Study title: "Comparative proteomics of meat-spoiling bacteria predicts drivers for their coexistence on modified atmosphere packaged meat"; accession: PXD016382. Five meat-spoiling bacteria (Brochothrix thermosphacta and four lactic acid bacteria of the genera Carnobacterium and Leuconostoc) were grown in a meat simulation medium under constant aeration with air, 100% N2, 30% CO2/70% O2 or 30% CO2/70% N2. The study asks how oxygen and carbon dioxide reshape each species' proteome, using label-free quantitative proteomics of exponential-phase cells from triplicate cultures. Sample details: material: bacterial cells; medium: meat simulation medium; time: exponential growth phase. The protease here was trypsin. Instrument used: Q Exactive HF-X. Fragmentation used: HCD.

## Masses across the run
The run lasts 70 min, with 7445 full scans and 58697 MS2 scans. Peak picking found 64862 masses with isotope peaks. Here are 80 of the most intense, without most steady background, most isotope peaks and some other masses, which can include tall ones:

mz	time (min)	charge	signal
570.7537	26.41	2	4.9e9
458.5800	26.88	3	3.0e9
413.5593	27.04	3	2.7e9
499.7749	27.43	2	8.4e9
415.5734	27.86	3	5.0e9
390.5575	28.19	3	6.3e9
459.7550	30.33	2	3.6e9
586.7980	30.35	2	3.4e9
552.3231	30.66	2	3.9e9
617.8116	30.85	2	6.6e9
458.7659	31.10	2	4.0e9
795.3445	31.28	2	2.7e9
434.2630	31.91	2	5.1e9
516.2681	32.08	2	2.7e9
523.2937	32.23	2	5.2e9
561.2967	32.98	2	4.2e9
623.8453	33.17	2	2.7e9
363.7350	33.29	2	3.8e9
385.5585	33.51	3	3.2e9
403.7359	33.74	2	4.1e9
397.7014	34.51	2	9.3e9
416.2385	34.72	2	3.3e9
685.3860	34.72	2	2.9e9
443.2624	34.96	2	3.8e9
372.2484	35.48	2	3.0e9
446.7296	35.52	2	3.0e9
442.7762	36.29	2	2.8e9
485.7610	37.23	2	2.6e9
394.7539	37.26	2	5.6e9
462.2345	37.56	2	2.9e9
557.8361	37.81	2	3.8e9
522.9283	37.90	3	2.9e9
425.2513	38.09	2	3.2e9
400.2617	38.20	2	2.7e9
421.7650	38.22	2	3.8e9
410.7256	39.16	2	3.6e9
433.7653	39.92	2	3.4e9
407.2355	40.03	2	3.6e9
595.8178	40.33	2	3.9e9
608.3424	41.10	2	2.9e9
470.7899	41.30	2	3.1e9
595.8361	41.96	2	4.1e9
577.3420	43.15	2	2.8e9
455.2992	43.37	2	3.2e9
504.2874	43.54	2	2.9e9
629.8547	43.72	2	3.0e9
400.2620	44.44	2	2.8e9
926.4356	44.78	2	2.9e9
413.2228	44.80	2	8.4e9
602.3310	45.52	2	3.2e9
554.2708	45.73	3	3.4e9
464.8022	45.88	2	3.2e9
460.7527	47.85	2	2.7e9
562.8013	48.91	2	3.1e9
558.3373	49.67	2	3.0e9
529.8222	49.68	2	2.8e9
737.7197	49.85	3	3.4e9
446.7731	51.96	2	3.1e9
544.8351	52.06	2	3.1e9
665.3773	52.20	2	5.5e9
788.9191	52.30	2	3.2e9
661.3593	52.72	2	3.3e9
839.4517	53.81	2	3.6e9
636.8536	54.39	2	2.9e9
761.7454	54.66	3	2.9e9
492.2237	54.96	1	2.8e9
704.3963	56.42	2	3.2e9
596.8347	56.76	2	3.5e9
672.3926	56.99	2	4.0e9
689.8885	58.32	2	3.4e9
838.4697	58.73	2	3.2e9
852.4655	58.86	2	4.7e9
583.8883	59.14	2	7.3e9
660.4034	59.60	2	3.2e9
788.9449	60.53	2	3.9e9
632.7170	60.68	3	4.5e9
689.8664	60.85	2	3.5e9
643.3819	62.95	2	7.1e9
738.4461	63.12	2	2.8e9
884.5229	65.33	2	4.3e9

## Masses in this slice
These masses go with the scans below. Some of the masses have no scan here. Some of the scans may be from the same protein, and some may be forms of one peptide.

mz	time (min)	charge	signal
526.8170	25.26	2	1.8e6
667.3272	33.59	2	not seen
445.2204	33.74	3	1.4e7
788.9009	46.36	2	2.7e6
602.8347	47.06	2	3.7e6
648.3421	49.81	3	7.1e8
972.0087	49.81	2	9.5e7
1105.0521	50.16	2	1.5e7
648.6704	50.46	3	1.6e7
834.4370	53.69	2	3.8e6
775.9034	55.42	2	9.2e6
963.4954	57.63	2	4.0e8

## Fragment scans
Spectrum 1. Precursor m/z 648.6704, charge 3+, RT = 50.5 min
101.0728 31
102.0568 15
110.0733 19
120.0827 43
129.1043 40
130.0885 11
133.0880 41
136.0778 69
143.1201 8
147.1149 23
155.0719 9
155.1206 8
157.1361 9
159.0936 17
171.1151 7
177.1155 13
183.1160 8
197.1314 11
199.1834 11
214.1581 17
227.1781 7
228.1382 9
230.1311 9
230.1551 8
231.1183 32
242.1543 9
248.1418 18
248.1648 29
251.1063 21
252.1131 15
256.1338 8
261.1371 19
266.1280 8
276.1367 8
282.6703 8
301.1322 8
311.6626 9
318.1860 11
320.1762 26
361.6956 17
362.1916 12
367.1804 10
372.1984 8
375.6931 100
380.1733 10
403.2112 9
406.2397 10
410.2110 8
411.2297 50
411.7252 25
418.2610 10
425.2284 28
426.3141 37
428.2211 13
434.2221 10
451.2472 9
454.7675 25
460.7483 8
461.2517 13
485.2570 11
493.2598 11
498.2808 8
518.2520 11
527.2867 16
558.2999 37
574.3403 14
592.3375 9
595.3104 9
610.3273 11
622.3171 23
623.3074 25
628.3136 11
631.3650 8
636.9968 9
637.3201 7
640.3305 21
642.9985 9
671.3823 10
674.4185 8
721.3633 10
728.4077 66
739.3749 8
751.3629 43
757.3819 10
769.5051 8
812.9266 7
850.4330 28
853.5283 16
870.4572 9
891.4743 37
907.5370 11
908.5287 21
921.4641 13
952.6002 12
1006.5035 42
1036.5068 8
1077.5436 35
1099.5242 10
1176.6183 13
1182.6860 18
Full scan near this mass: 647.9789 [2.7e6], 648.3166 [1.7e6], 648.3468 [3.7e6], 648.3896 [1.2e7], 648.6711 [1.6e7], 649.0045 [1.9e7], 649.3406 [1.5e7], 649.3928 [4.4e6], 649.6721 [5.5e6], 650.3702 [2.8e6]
Peak identities:
147.1149,y(1) +K
248.1648,y(2) +T
411.2297,y(3) +Y
558.2999,y(4) +F
671.3823,y(5) +L
728.4077,y(6) +G
891.4743,y(7) +Y
1006.5035,y(8) +N(+0.98)
1077.5436,y(9) +A
1176.6183,y(10) +V
721.3633,y(12)^2 +HQ
276.1367,b(2) +QF
640.3305,b(5) +LNH
129.1043,y(1)-H2O
130.0885,y(1)-NH3
230.1551,y(2)-H2O
372.1984,b(3)-NH3
485.2570,b(4)-H2O
622.3171,b(5)-H2O
623.3074,b(5)-NH3
311.6626,b(5)-H2O^2
751.3629,b(6)-NH3
375.6931,b(6)-H2O^2
850.4330,b(7)-NH3
425.2284,b(7)-H2O^2
921.4641,b(8)-NH3
460.7483,b(8)-H2O^2
1036.5068,b(9)-NH3
628.3136,b(11)-H2O^2
101.0728,a(1)
248.1418,a(2)
642.9985,prec-NH3^3
143.1201,int VA-CO
171.1151,int VA
228.1382,int LN
252.1131,int NH
266.1280,int HQ
318.1860,int GLF
380.1733,int NHQ
493.2598,int LNHQ
110.0733,imm(H)
120.0827,imm(F)
136.0778,imm(Y)
Peptide: QFLNHQVAN(+0.98)YGLFYTK
P(correct): 99%

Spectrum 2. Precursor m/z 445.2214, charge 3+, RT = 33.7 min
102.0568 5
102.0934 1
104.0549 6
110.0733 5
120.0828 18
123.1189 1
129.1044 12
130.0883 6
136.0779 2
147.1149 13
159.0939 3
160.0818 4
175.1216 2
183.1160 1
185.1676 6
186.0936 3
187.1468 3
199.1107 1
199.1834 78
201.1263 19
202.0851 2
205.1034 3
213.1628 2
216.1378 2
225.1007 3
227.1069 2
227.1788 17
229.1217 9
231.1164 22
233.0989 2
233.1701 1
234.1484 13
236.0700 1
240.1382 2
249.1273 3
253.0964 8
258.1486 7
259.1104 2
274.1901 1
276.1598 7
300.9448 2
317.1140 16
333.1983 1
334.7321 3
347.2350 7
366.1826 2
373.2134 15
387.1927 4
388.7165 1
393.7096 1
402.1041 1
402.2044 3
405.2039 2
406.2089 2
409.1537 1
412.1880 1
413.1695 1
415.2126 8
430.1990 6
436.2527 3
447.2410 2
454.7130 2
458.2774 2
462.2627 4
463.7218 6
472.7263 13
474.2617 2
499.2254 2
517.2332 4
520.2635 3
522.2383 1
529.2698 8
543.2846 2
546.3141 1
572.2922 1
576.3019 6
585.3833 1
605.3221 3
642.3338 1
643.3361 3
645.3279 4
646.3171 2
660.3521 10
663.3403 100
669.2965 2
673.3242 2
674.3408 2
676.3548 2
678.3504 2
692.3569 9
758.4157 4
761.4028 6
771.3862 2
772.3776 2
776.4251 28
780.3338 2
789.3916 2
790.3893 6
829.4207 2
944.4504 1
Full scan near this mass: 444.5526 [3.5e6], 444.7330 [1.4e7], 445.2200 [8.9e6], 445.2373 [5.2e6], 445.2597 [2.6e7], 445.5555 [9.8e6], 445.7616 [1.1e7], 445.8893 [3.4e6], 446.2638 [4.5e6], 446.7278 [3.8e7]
Peak identities:
147.1149,y(1) +K
276.1598,y(2) +E
405.2039,y(3) +E
605.3221,y(5) +SI
692.3569,y(6) +S
829.4207,y(7) +H
415.2126,y(7)^2
944.4504,y(8) +D
472.7263,y(8)^2
529.2698,y(9)^2 +I
402.2044,y(10)^3 +F
129.1044,y(1)-H2O
130.0883,y(1)-NH3
258.1486,y(2)-H2O
387.1927,y(3)-H2O
674.3408,y(6)-H2O
406.2089,y(7)-H2O^2
463.7218,y(8)-H2O^2
520.2635,y(9)-H2O^2
259.1104,b(2)-H2O
102.0568,a(1)
249.1273,a(2)
366.1826,int IDH
110.0733,imm(H)
120.0828,imm(F)
Peptide: EFIDHSSIEEK
P(correct): 99%

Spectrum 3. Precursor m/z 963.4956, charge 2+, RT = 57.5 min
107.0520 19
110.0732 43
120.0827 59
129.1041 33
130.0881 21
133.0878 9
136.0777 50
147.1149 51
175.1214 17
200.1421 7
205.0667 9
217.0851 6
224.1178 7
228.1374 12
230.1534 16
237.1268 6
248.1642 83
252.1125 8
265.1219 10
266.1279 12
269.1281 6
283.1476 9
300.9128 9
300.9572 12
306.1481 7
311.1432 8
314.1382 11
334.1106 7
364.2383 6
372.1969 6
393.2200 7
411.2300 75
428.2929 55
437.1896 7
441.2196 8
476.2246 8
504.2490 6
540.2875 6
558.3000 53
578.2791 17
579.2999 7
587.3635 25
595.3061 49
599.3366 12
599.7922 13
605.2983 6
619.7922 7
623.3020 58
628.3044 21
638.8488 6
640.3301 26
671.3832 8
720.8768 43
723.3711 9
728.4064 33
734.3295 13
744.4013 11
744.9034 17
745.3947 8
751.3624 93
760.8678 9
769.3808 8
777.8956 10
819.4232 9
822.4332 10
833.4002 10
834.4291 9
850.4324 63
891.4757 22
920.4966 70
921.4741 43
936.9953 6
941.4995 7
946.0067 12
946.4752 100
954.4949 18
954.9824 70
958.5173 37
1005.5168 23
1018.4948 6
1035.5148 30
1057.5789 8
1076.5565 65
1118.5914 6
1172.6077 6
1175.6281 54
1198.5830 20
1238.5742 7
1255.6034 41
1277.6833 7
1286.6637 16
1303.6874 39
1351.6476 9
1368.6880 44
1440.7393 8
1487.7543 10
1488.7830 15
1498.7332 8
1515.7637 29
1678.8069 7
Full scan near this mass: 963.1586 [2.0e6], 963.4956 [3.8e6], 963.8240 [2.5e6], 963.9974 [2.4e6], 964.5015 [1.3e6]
Relative to scan 1, the neutral mass is about 18.01 Da lighter. Recurring here: that scan's y(1), y(2), y(3), y(4), y(5), y(6) and y(7).
Peak identities:
147.1149,y(1) +K
248.1642,y(2) +T
411.2300,y(3) +Y
558.3000,y(4) +F
671.3832,y(5) +L
728.4064,y(6) +G
891.4757,y(7) +Y
1005.5168,y(8) +N
1076.5565,y(9) +A
1175.6281,y(10) +V
1303.6874,y(11) +Q
1440.7393,y(12) +H
720.8768,y(12)^2
777.8956,y(13)^2 +N
372.1969,b(3) +(-17.03)-QFL
623.3020,b(5) +NH
751.3624,b(6) +Q
850.4324,b(7) +V
921.4741,b(8) +A
1035.5148,b(9) +N
1198.5830,b(10) +Y
599.7922,b(10)^2
1255.6034,b(11) +G
628.3044,b(11)^2
1368.6880,b(12) +L
1515.7637,b(13) +F
129.1041,y(1)-H2O
130.0881,y(1)-NH3
230.1534,y(2)-H2O
393.2200,y(3)-H2O
540.2875,y(4)-H2O
1286.6637,y(11)-NH3
769.3808,y(13)-NH3^2
734.3295,b(6)-NH3
833.4002,b(7)-NH3
1018.4948,b(9)-NH3
1238.5742,b(11)-NH3
619.7922,b(11)-NH3^2
1498.7332,b(13)-NH3
595.3061,a(5)
723.3711,a(6)
822.4332,a(7)
1487.7543,a(13)
954.4949,prec-H2O^2
954.9824,prec-NH3^2
200.1421,int LN-CO
224.1178,int NH-CO
228.1374,int LN
237.1268,int YT-CO
252.1125,int NH
265.1219,int YT
266.1279,int HQ
283.1476,int FY-CO
311.1432,int FY
110.0732,imm(H)
120.0827,imm(F)
136.0777,imm(Y)
Peptide: (-17.03)-QFLNHQVANYGLFYTK
P(correct): 99%

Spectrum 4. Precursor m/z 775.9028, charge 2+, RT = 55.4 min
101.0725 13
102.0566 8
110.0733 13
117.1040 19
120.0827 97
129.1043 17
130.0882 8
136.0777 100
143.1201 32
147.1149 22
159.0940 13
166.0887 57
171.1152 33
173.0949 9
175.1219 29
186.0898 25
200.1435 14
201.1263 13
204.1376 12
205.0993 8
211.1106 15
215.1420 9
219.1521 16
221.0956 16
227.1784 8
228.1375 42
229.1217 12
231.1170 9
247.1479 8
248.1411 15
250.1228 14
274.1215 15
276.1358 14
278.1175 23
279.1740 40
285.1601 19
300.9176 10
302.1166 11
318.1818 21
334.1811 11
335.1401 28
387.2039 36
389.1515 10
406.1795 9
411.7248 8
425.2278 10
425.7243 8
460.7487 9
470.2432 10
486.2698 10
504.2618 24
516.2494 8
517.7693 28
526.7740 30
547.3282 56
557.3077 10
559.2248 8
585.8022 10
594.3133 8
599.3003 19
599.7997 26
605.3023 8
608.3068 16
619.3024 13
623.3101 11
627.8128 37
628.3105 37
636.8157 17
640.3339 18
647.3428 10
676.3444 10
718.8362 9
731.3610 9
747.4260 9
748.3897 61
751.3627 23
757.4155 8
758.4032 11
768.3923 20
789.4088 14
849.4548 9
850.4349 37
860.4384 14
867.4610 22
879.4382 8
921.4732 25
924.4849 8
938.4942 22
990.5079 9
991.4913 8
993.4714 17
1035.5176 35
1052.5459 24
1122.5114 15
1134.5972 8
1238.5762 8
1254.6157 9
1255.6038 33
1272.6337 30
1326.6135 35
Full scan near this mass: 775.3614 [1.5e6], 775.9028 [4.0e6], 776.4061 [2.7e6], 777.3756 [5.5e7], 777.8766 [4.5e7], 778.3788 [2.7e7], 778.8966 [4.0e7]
Peak identities:
166.0887,y(1) +F
279.1740,y(2) +L
276.1358,b(2) +QF
640.3339,b(5) +LNH
768.3923,b(6) +Q
867.4610,b(7) +V
938.4942,b(8) +A
1052.5459,b(9) +N
526.7740,b(9)^2
608.3068,b(10)^2 +Y
1272.6337,b(11) +G
636.8157,b(11)^2
516.2494,y(9)-NH3^2
623.3101,b(5)-NH3
751.3627,b(6)-NH3
849.4548,b(7)-H2O
850.4349,b(7)-NH3
425.2278,b(7)-H2O^2
425.7243,b(7)-NH3^2
921.4732,b(8)-NH3
460.7487,b(8)-H2O^2
1035.5176,b(9)-NH3
517.7693,b(9)-H2O^2
599.3003,b(10)-H2O^2
599.7997,b(10)-NH3^2
1254.6157,b(11)-H2O
1255.6038,b(11)-NH3
627.8128,b(11)-H2O^2
628.3105,b(11)-NH3^2
101.0725,a(1)
248.1411,a(2)
143.1201,int VA-CO
171.1152,int VA
186.0898,int AN
200.1435,int LN-CO
221.0956,int YG
228.1375,int LN
250.1228,int NY-CO
278.1175,int NY
285.1601,int VAN
334.1811,int YGL
335.1401,int NYG
406.1795,int ANYG
110.0733,imm(H)
120.0827,imm(F)
136.0777,imm(Y)
Peptide: QFLNHQVANYGLF
P(correct): 99%

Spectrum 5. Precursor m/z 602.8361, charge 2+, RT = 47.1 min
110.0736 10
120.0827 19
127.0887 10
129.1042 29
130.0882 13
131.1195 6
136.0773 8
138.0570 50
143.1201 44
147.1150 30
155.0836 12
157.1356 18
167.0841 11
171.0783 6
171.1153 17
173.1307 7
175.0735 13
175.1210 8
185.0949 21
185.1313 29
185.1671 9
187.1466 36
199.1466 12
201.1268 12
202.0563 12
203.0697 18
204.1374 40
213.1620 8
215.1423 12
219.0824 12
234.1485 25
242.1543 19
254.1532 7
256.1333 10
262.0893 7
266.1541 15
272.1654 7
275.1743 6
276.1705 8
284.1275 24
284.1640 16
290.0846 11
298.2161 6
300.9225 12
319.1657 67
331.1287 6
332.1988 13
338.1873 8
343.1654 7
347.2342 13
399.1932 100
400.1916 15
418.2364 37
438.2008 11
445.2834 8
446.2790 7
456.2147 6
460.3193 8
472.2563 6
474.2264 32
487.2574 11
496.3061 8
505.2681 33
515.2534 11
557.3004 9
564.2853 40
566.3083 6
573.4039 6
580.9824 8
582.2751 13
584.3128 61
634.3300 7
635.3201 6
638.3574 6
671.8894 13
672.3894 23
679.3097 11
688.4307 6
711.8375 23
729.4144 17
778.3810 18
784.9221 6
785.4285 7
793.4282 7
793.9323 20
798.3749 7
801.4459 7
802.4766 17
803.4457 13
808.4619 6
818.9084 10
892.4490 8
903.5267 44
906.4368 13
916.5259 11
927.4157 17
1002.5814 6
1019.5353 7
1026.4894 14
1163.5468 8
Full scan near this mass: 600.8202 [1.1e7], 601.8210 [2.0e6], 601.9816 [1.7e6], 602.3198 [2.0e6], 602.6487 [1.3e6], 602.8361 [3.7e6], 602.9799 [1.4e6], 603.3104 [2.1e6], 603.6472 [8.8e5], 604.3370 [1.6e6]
Peak identities:
147.1150,y(1) +K
234.1485,y(2) +S
347.2342,y(3) +I
460.3193,y(4) +L
573.4039,y(5) +L
688.4307,y(6) +D
802.4766,y(7) +N
903.5267,y(8) +T
203.0697,b(2) +DS
129.1042,y(1)-H2O
130.0882,y(1)-NH3
284.1275,b(3)-H2O
175.0735,a(2)
Peptide: DSVTNDLLISK
P(correct): 90%

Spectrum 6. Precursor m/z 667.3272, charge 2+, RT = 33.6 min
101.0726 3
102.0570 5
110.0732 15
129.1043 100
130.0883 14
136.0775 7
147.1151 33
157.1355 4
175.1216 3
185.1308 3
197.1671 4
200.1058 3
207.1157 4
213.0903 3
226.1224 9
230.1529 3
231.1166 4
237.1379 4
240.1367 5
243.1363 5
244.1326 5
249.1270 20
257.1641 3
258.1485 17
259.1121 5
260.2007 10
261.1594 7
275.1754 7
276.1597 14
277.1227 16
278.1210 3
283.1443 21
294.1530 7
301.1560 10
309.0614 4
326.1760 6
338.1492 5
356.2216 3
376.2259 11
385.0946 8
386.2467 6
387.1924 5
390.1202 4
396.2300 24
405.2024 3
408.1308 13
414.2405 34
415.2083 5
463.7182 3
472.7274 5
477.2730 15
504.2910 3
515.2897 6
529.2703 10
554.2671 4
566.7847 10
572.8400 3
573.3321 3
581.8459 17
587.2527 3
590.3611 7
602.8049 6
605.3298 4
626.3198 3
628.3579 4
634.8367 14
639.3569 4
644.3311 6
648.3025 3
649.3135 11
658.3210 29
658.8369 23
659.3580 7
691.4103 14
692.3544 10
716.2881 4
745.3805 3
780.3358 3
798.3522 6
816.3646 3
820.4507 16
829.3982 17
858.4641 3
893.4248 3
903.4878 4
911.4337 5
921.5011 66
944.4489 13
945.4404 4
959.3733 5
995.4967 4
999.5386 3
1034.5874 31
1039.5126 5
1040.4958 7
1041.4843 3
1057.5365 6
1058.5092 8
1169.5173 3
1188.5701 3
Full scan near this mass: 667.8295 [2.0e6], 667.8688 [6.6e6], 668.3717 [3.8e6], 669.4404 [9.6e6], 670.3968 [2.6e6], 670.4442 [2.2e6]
The same neutral mass as scan 2, at another charge and at about the same time. Shared peaks include scan 2's y(1), y(2), y(3), y(6), y(7)^2, y(8), y(8)^2 and y(9)^2.
Peak identities:
147.1151,y(1) +K
276.1597,y(2) +E
405.2024,y(3) +E
692.3544,y(6) +SSI
415.2083,y(7)^2 +H
944.4489,y(8) +D
472.7274,y(8)^2
1057.5365,y(9) +I
529.2703,y(9)^2
602.8049,y(10)^2 +F
277.1227,b(2) +EF
816.3646,b(7)
129.1043,y(1)-H2O
130.0883,y(1)-NH3
258.1485,y(2)-H2O
387.1924,y(3)-H2O
463.7182,y(8)-H2O^2
1039.5126,y(9)-H2O
1040.4958,y(9)-NH3
259.1121,b(2)-H2O
798.3522,b(7)-H2O
911.4337,b(8)-H2O
102.0570,a(1)
249.1270,a(2)
658.3210,prec-H2O^2
110.0732,imm(H)
Peptide: EFIDHSSIEEK
P(correct): 99%

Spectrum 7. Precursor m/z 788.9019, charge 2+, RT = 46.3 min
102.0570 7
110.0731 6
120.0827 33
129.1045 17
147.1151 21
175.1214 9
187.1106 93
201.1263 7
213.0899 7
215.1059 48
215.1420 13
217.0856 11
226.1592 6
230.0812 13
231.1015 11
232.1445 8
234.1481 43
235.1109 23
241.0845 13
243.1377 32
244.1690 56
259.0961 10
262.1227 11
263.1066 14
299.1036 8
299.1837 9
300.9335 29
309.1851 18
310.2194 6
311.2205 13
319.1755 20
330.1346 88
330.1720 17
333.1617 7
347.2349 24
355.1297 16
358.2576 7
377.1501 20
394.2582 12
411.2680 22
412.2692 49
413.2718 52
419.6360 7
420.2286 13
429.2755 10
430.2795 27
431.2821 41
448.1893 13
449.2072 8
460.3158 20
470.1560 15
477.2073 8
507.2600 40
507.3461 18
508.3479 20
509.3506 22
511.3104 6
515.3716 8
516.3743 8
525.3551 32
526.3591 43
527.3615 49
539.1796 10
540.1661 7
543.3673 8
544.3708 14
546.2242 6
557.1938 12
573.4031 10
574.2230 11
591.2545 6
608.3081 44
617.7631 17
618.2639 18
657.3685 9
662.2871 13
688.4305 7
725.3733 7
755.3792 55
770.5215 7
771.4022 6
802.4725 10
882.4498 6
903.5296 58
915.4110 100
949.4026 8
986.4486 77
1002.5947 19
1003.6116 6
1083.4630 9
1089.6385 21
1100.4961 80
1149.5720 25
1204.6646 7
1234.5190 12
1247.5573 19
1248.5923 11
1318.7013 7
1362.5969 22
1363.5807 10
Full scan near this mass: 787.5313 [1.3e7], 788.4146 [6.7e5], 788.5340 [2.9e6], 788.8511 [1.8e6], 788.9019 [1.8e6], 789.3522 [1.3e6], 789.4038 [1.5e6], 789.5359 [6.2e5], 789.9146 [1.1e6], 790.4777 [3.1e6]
Relative to scan 5, this peptide measures about 372.13 Da heavier. Recurring here: that scan's y(1), y(2), y(3), y(4), y(5), y(6), y(7) and y(8).
Peak identities:
147.1151,y(1) +K
234.1481,y(2) +S
347.2349,y(3) +I
460.3158,y(4) +L
573.4031,y(5) +L
688.4305,y(6) +D
802.4725,y(7) +N
903.5296,y(8) +T
1002.5947,y(9) +V
1089.6385,y(10) +S
1204.6646,y(11) +D
1318.7013,y(12) +N
259.0961,b(2) +EE
129.1045,y(1)-H2O
241.0845,b(2)-H2O
355.1297,b(3)-H2O
470.1560,b(4)-H2O
557.1938,b(5)-H2O
102.0570,a(1)
231.1015,a(2)
Peptide: EENDSVTNDLLISK
P(correct): 90%

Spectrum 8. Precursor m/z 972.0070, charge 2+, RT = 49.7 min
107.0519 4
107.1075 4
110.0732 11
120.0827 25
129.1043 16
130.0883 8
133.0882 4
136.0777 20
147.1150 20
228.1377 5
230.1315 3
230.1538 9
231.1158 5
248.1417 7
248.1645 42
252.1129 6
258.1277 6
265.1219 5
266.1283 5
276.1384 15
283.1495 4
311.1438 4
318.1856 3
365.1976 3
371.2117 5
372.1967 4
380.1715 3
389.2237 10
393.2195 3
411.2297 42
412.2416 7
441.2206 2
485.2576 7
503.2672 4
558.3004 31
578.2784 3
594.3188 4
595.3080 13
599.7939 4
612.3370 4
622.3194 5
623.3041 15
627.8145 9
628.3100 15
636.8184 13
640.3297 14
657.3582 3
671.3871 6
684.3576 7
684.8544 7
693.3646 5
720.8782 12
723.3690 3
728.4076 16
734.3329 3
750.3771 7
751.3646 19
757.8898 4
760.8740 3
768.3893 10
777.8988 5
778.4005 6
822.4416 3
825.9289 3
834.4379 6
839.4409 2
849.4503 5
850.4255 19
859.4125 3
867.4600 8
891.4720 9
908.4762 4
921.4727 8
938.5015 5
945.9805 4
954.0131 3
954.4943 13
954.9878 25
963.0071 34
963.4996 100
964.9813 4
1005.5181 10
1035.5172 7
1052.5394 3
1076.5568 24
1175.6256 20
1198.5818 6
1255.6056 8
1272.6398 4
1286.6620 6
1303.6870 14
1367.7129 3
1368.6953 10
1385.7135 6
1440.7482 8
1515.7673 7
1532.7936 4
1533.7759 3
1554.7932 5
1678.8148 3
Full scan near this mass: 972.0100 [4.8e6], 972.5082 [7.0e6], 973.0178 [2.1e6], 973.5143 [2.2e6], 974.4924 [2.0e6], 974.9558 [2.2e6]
Against scan 1, this peptide measures about 0.99 Da lighter. Shared peaks include that scan's b(5), y(1), y(2), y(3), y(4), y(5), y(6) and y(7). Moved by the same mass, divided by the ion's charge: that scan's y(8) to 1005.5181, y(9) to 1076.5568, y(10) to 1175.6256, y(12)^2 to 720.8782.
Peak identities:
147.1150,y(1) +K
248.1645,y(2) +T
411.2297,y(3) +Y
558.3004,y(4) +F
671.3871,y(5) +L
728.4076,y(6) +G
891.4720,y(7) +Y
1005.5181,y(8) +N
1076.5568,y(9) +A
1175.6256,y(10) +V
1303.6870,y(11) +Q
1440.7482,y(12) +H
720.8782,y(12)^2
1554.7932,y(13) +N
777.8988,y(13)^2
834.4379,y(14)^2 +L
276.1384,b(2) +QF
389.2237,b(3) +L
503.2672,b(4) +N
640.3297,b(5) +H
768.3893,b(6) +Q
867.4600,b(7) +V
938.5015,b(8) +A
1052.5394,b(9) +N
1272.6398,b(11) +YG
636.8184,b(11)^2
1385.7135,b(12) +L
693.3646,b(12)^2
1532.7936,b(13) +F
129.1043,y(1)-H2O
130.0883,y(1)-NH3
230.1538,y(2)-H2O
393.2195,y(3)-H2O
1286.6620,y(11)-NH3
825.9289,y(14)-NH3^2
258.1277,b(2)-H2O
371.2117,b(3)-H2O
372.1967,b(3)-NH3
485.2576,b(4)-H2O
622.3194,b(5)-H2O
623.3041,b(5)-NH3
750.3771,b(6)-H2O
751.3646,b(6)-NH3
849.4503,b(7)-H2O
850.4255,b(7)-NH3
921.4727,b(8)-NH3
1035.5172,b(9)-NH3
1198.5818,b(10)-NH3
599.7939,b(10)-NH3^2
1255.6056,b(11)-NH3
627.8145,b(11)-H2O^2
628.3100,b(11)-NH3^2
1367.7129,b(12)-H2O
1368.6953,b(12)-NH3
684.3576,b(12)-H2O^2
684.8544,b(12)-NH3^2
1515.7673,b(13)-NH3
757.8898,b(13)-H2O^2
1678.8148,b(14)-NH3
248.1417,a(2)
612.3370,a(5)
963.0071,prec-H2O^2
963.4996,prec-NH3^2
228.1377,int LN
252.1129,int NH
265.1219,int YT
266.1283,int HQ
283.1495,int FY-CO
311.1438,int FY
318.1856,int GLF
365.1976,int LNH
380.1715,int NHQ
110.0732,imm(H)
120.0827,imm(F)
136.0777,imm(Y)
778.4005,y(13)^2+i
Peptide: QFLNHQVANYGLFYTK
P(correct): 99%

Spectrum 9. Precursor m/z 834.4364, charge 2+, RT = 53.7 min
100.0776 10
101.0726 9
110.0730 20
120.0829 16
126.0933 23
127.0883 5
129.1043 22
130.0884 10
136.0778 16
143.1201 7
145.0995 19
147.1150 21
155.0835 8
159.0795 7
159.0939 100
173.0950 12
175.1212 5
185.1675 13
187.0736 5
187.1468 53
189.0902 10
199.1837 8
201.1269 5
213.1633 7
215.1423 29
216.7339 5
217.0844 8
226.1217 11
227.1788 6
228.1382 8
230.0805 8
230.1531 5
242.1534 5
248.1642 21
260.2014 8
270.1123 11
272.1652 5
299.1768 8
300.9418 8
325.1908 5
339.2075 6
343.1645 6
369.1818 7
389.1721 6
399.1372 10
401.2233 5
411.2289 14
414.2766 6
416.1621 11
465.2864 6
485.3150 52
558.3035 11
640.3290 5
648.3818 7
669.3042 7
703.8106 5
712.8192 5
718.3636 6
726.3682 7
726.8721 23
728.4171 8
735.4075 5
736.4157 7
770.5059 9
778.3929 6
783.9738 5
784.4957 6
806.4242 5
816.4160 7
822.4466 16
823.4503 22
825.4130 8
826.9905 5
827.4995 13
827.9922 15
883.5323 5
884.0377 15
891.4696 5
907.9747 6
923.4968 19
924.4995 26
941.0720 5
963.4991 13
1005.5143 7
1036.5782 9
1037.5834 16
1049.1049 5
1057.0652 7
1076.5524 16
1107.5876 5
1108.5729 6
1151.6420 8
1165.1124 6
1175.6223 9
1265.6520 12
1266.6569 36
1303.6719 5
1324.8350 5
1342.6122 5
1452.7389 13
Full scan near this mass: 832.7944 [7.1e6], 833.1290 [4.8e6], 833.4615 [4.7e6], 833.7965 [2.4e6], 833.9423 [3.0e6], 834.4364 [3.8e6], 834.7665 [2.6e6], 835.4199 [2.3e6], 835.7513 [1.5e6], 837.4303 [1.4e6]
Against scan 8, the neutral mass is about 275.14 Da lighter. The peaks in common include that scan's y(2), y(3), y(4), y(7), y(8), y(9), y(10) and y(11).
Peak identities:
147.1150,y(1) +K
248.1642,y(2) +T
411.2289,y(3) +Y
558.3035,y(4) +F
891.4696,y(7) +YGL
1005.5143,y(8) +N
1076.5524,y(9) +A
1175.6223,y(10) +V
1303.6719,y(11) +Q
228.1382,b(2) +LN
129.1043,y(1)-H2O
130.0884,y(1)-NH3
230.1531,y(2)-H2O
101.0726,imm(Q)
110.0730,imm(H)
120.0829,imm(F)
136.0778,imm(Y)
Peptide: LNHQVANYGLFYTK
P(correct): 90%

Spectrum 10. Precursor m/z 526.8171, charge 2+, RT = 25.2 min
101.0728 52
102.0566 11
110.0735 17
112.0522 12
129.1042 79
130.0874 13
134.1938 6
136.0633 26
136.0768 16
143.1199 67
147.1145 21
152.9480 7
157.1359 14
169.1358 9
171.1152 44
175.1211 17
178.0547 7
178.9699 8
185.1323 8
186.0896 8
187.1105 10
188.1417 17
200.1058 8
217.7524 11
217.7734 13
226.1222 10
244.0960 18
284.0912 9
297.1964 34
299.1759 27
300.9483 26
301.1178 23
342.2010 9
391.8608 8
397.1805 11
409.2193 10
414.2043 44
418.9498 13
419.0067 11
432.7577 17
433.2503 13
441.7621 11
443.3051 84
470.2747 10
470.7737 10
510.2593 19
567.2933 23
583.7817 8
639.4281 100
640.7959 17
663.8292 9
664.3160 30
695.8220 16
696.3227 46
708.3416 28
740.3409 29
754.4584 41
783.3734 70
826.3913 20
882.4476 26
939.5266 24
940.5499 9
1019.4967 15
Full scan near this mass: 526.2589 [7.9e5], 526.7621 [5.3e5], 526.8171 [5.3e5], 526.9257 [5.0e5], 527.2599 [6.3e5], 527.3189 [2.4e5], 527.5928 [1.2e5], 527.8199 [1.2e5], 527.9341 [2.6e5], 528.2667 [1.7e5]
Peak identities:
147.1145,y(1) +K
443.3051,y(4) +PAK
639.4281,y(6) +PV
754.4584,y(7) +D
441.7621,y(8)^2 +Q
470.2747,y(9)^2 +G
171.1152,b(2) +LG
299.1759,b(3) +Q
414.2043,b(4) +D
129.1042,y(1)-H2O
130.0874,y(1)-NH3
432.7577,y(8)-H2O^2
433.2503,y(8)-NH3^2
397.1805,b(4)-NH3
143.1199,a(2)
297.1964,int PAK
301.1178,int GQD
101.0728,imm(Q)
470.7737,y(9)^2+i
Peptide: LGQDPVPAKK
P(correct): 99%

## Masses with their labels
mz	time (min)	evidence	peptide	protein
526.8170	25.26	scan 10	LGQDPVPAKK	dps
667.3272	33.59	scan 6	EFIDHSSIEEK	dps
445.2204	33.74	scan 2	EFIDHSSIEEK	dps
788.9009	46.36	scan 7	EENDSVTNDLLISK	dps
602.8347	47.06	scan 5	DSVTNDLLISK	dps
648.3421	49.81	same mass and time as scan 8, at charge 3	QFLNHQVANYGLFYTK	dps
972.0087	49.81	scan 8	QFLNHQVANYGLFYTK	dps
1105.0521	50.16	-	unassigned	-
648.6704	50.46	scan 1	QFLNHQVAN(+0.98)YGLFYTK	dps
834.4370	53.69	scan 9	LNHQVANYGLFYTK	dps
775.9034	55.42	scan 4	QFLNHQVANYGLF	dps
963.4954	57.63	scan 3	(-17.03)-QFLNHQVANYGLFYTK	dps

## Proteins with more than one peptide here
- Scans 1, 2, 3, 4, 5, 6, 7, 8, 9 and 10: 7 peptides of DNA protection during starvation protein (dps, A0A2X0QGW3). These scans cover residues 11-26, 77-87, 122-135 and 150-159 of its 159 residues.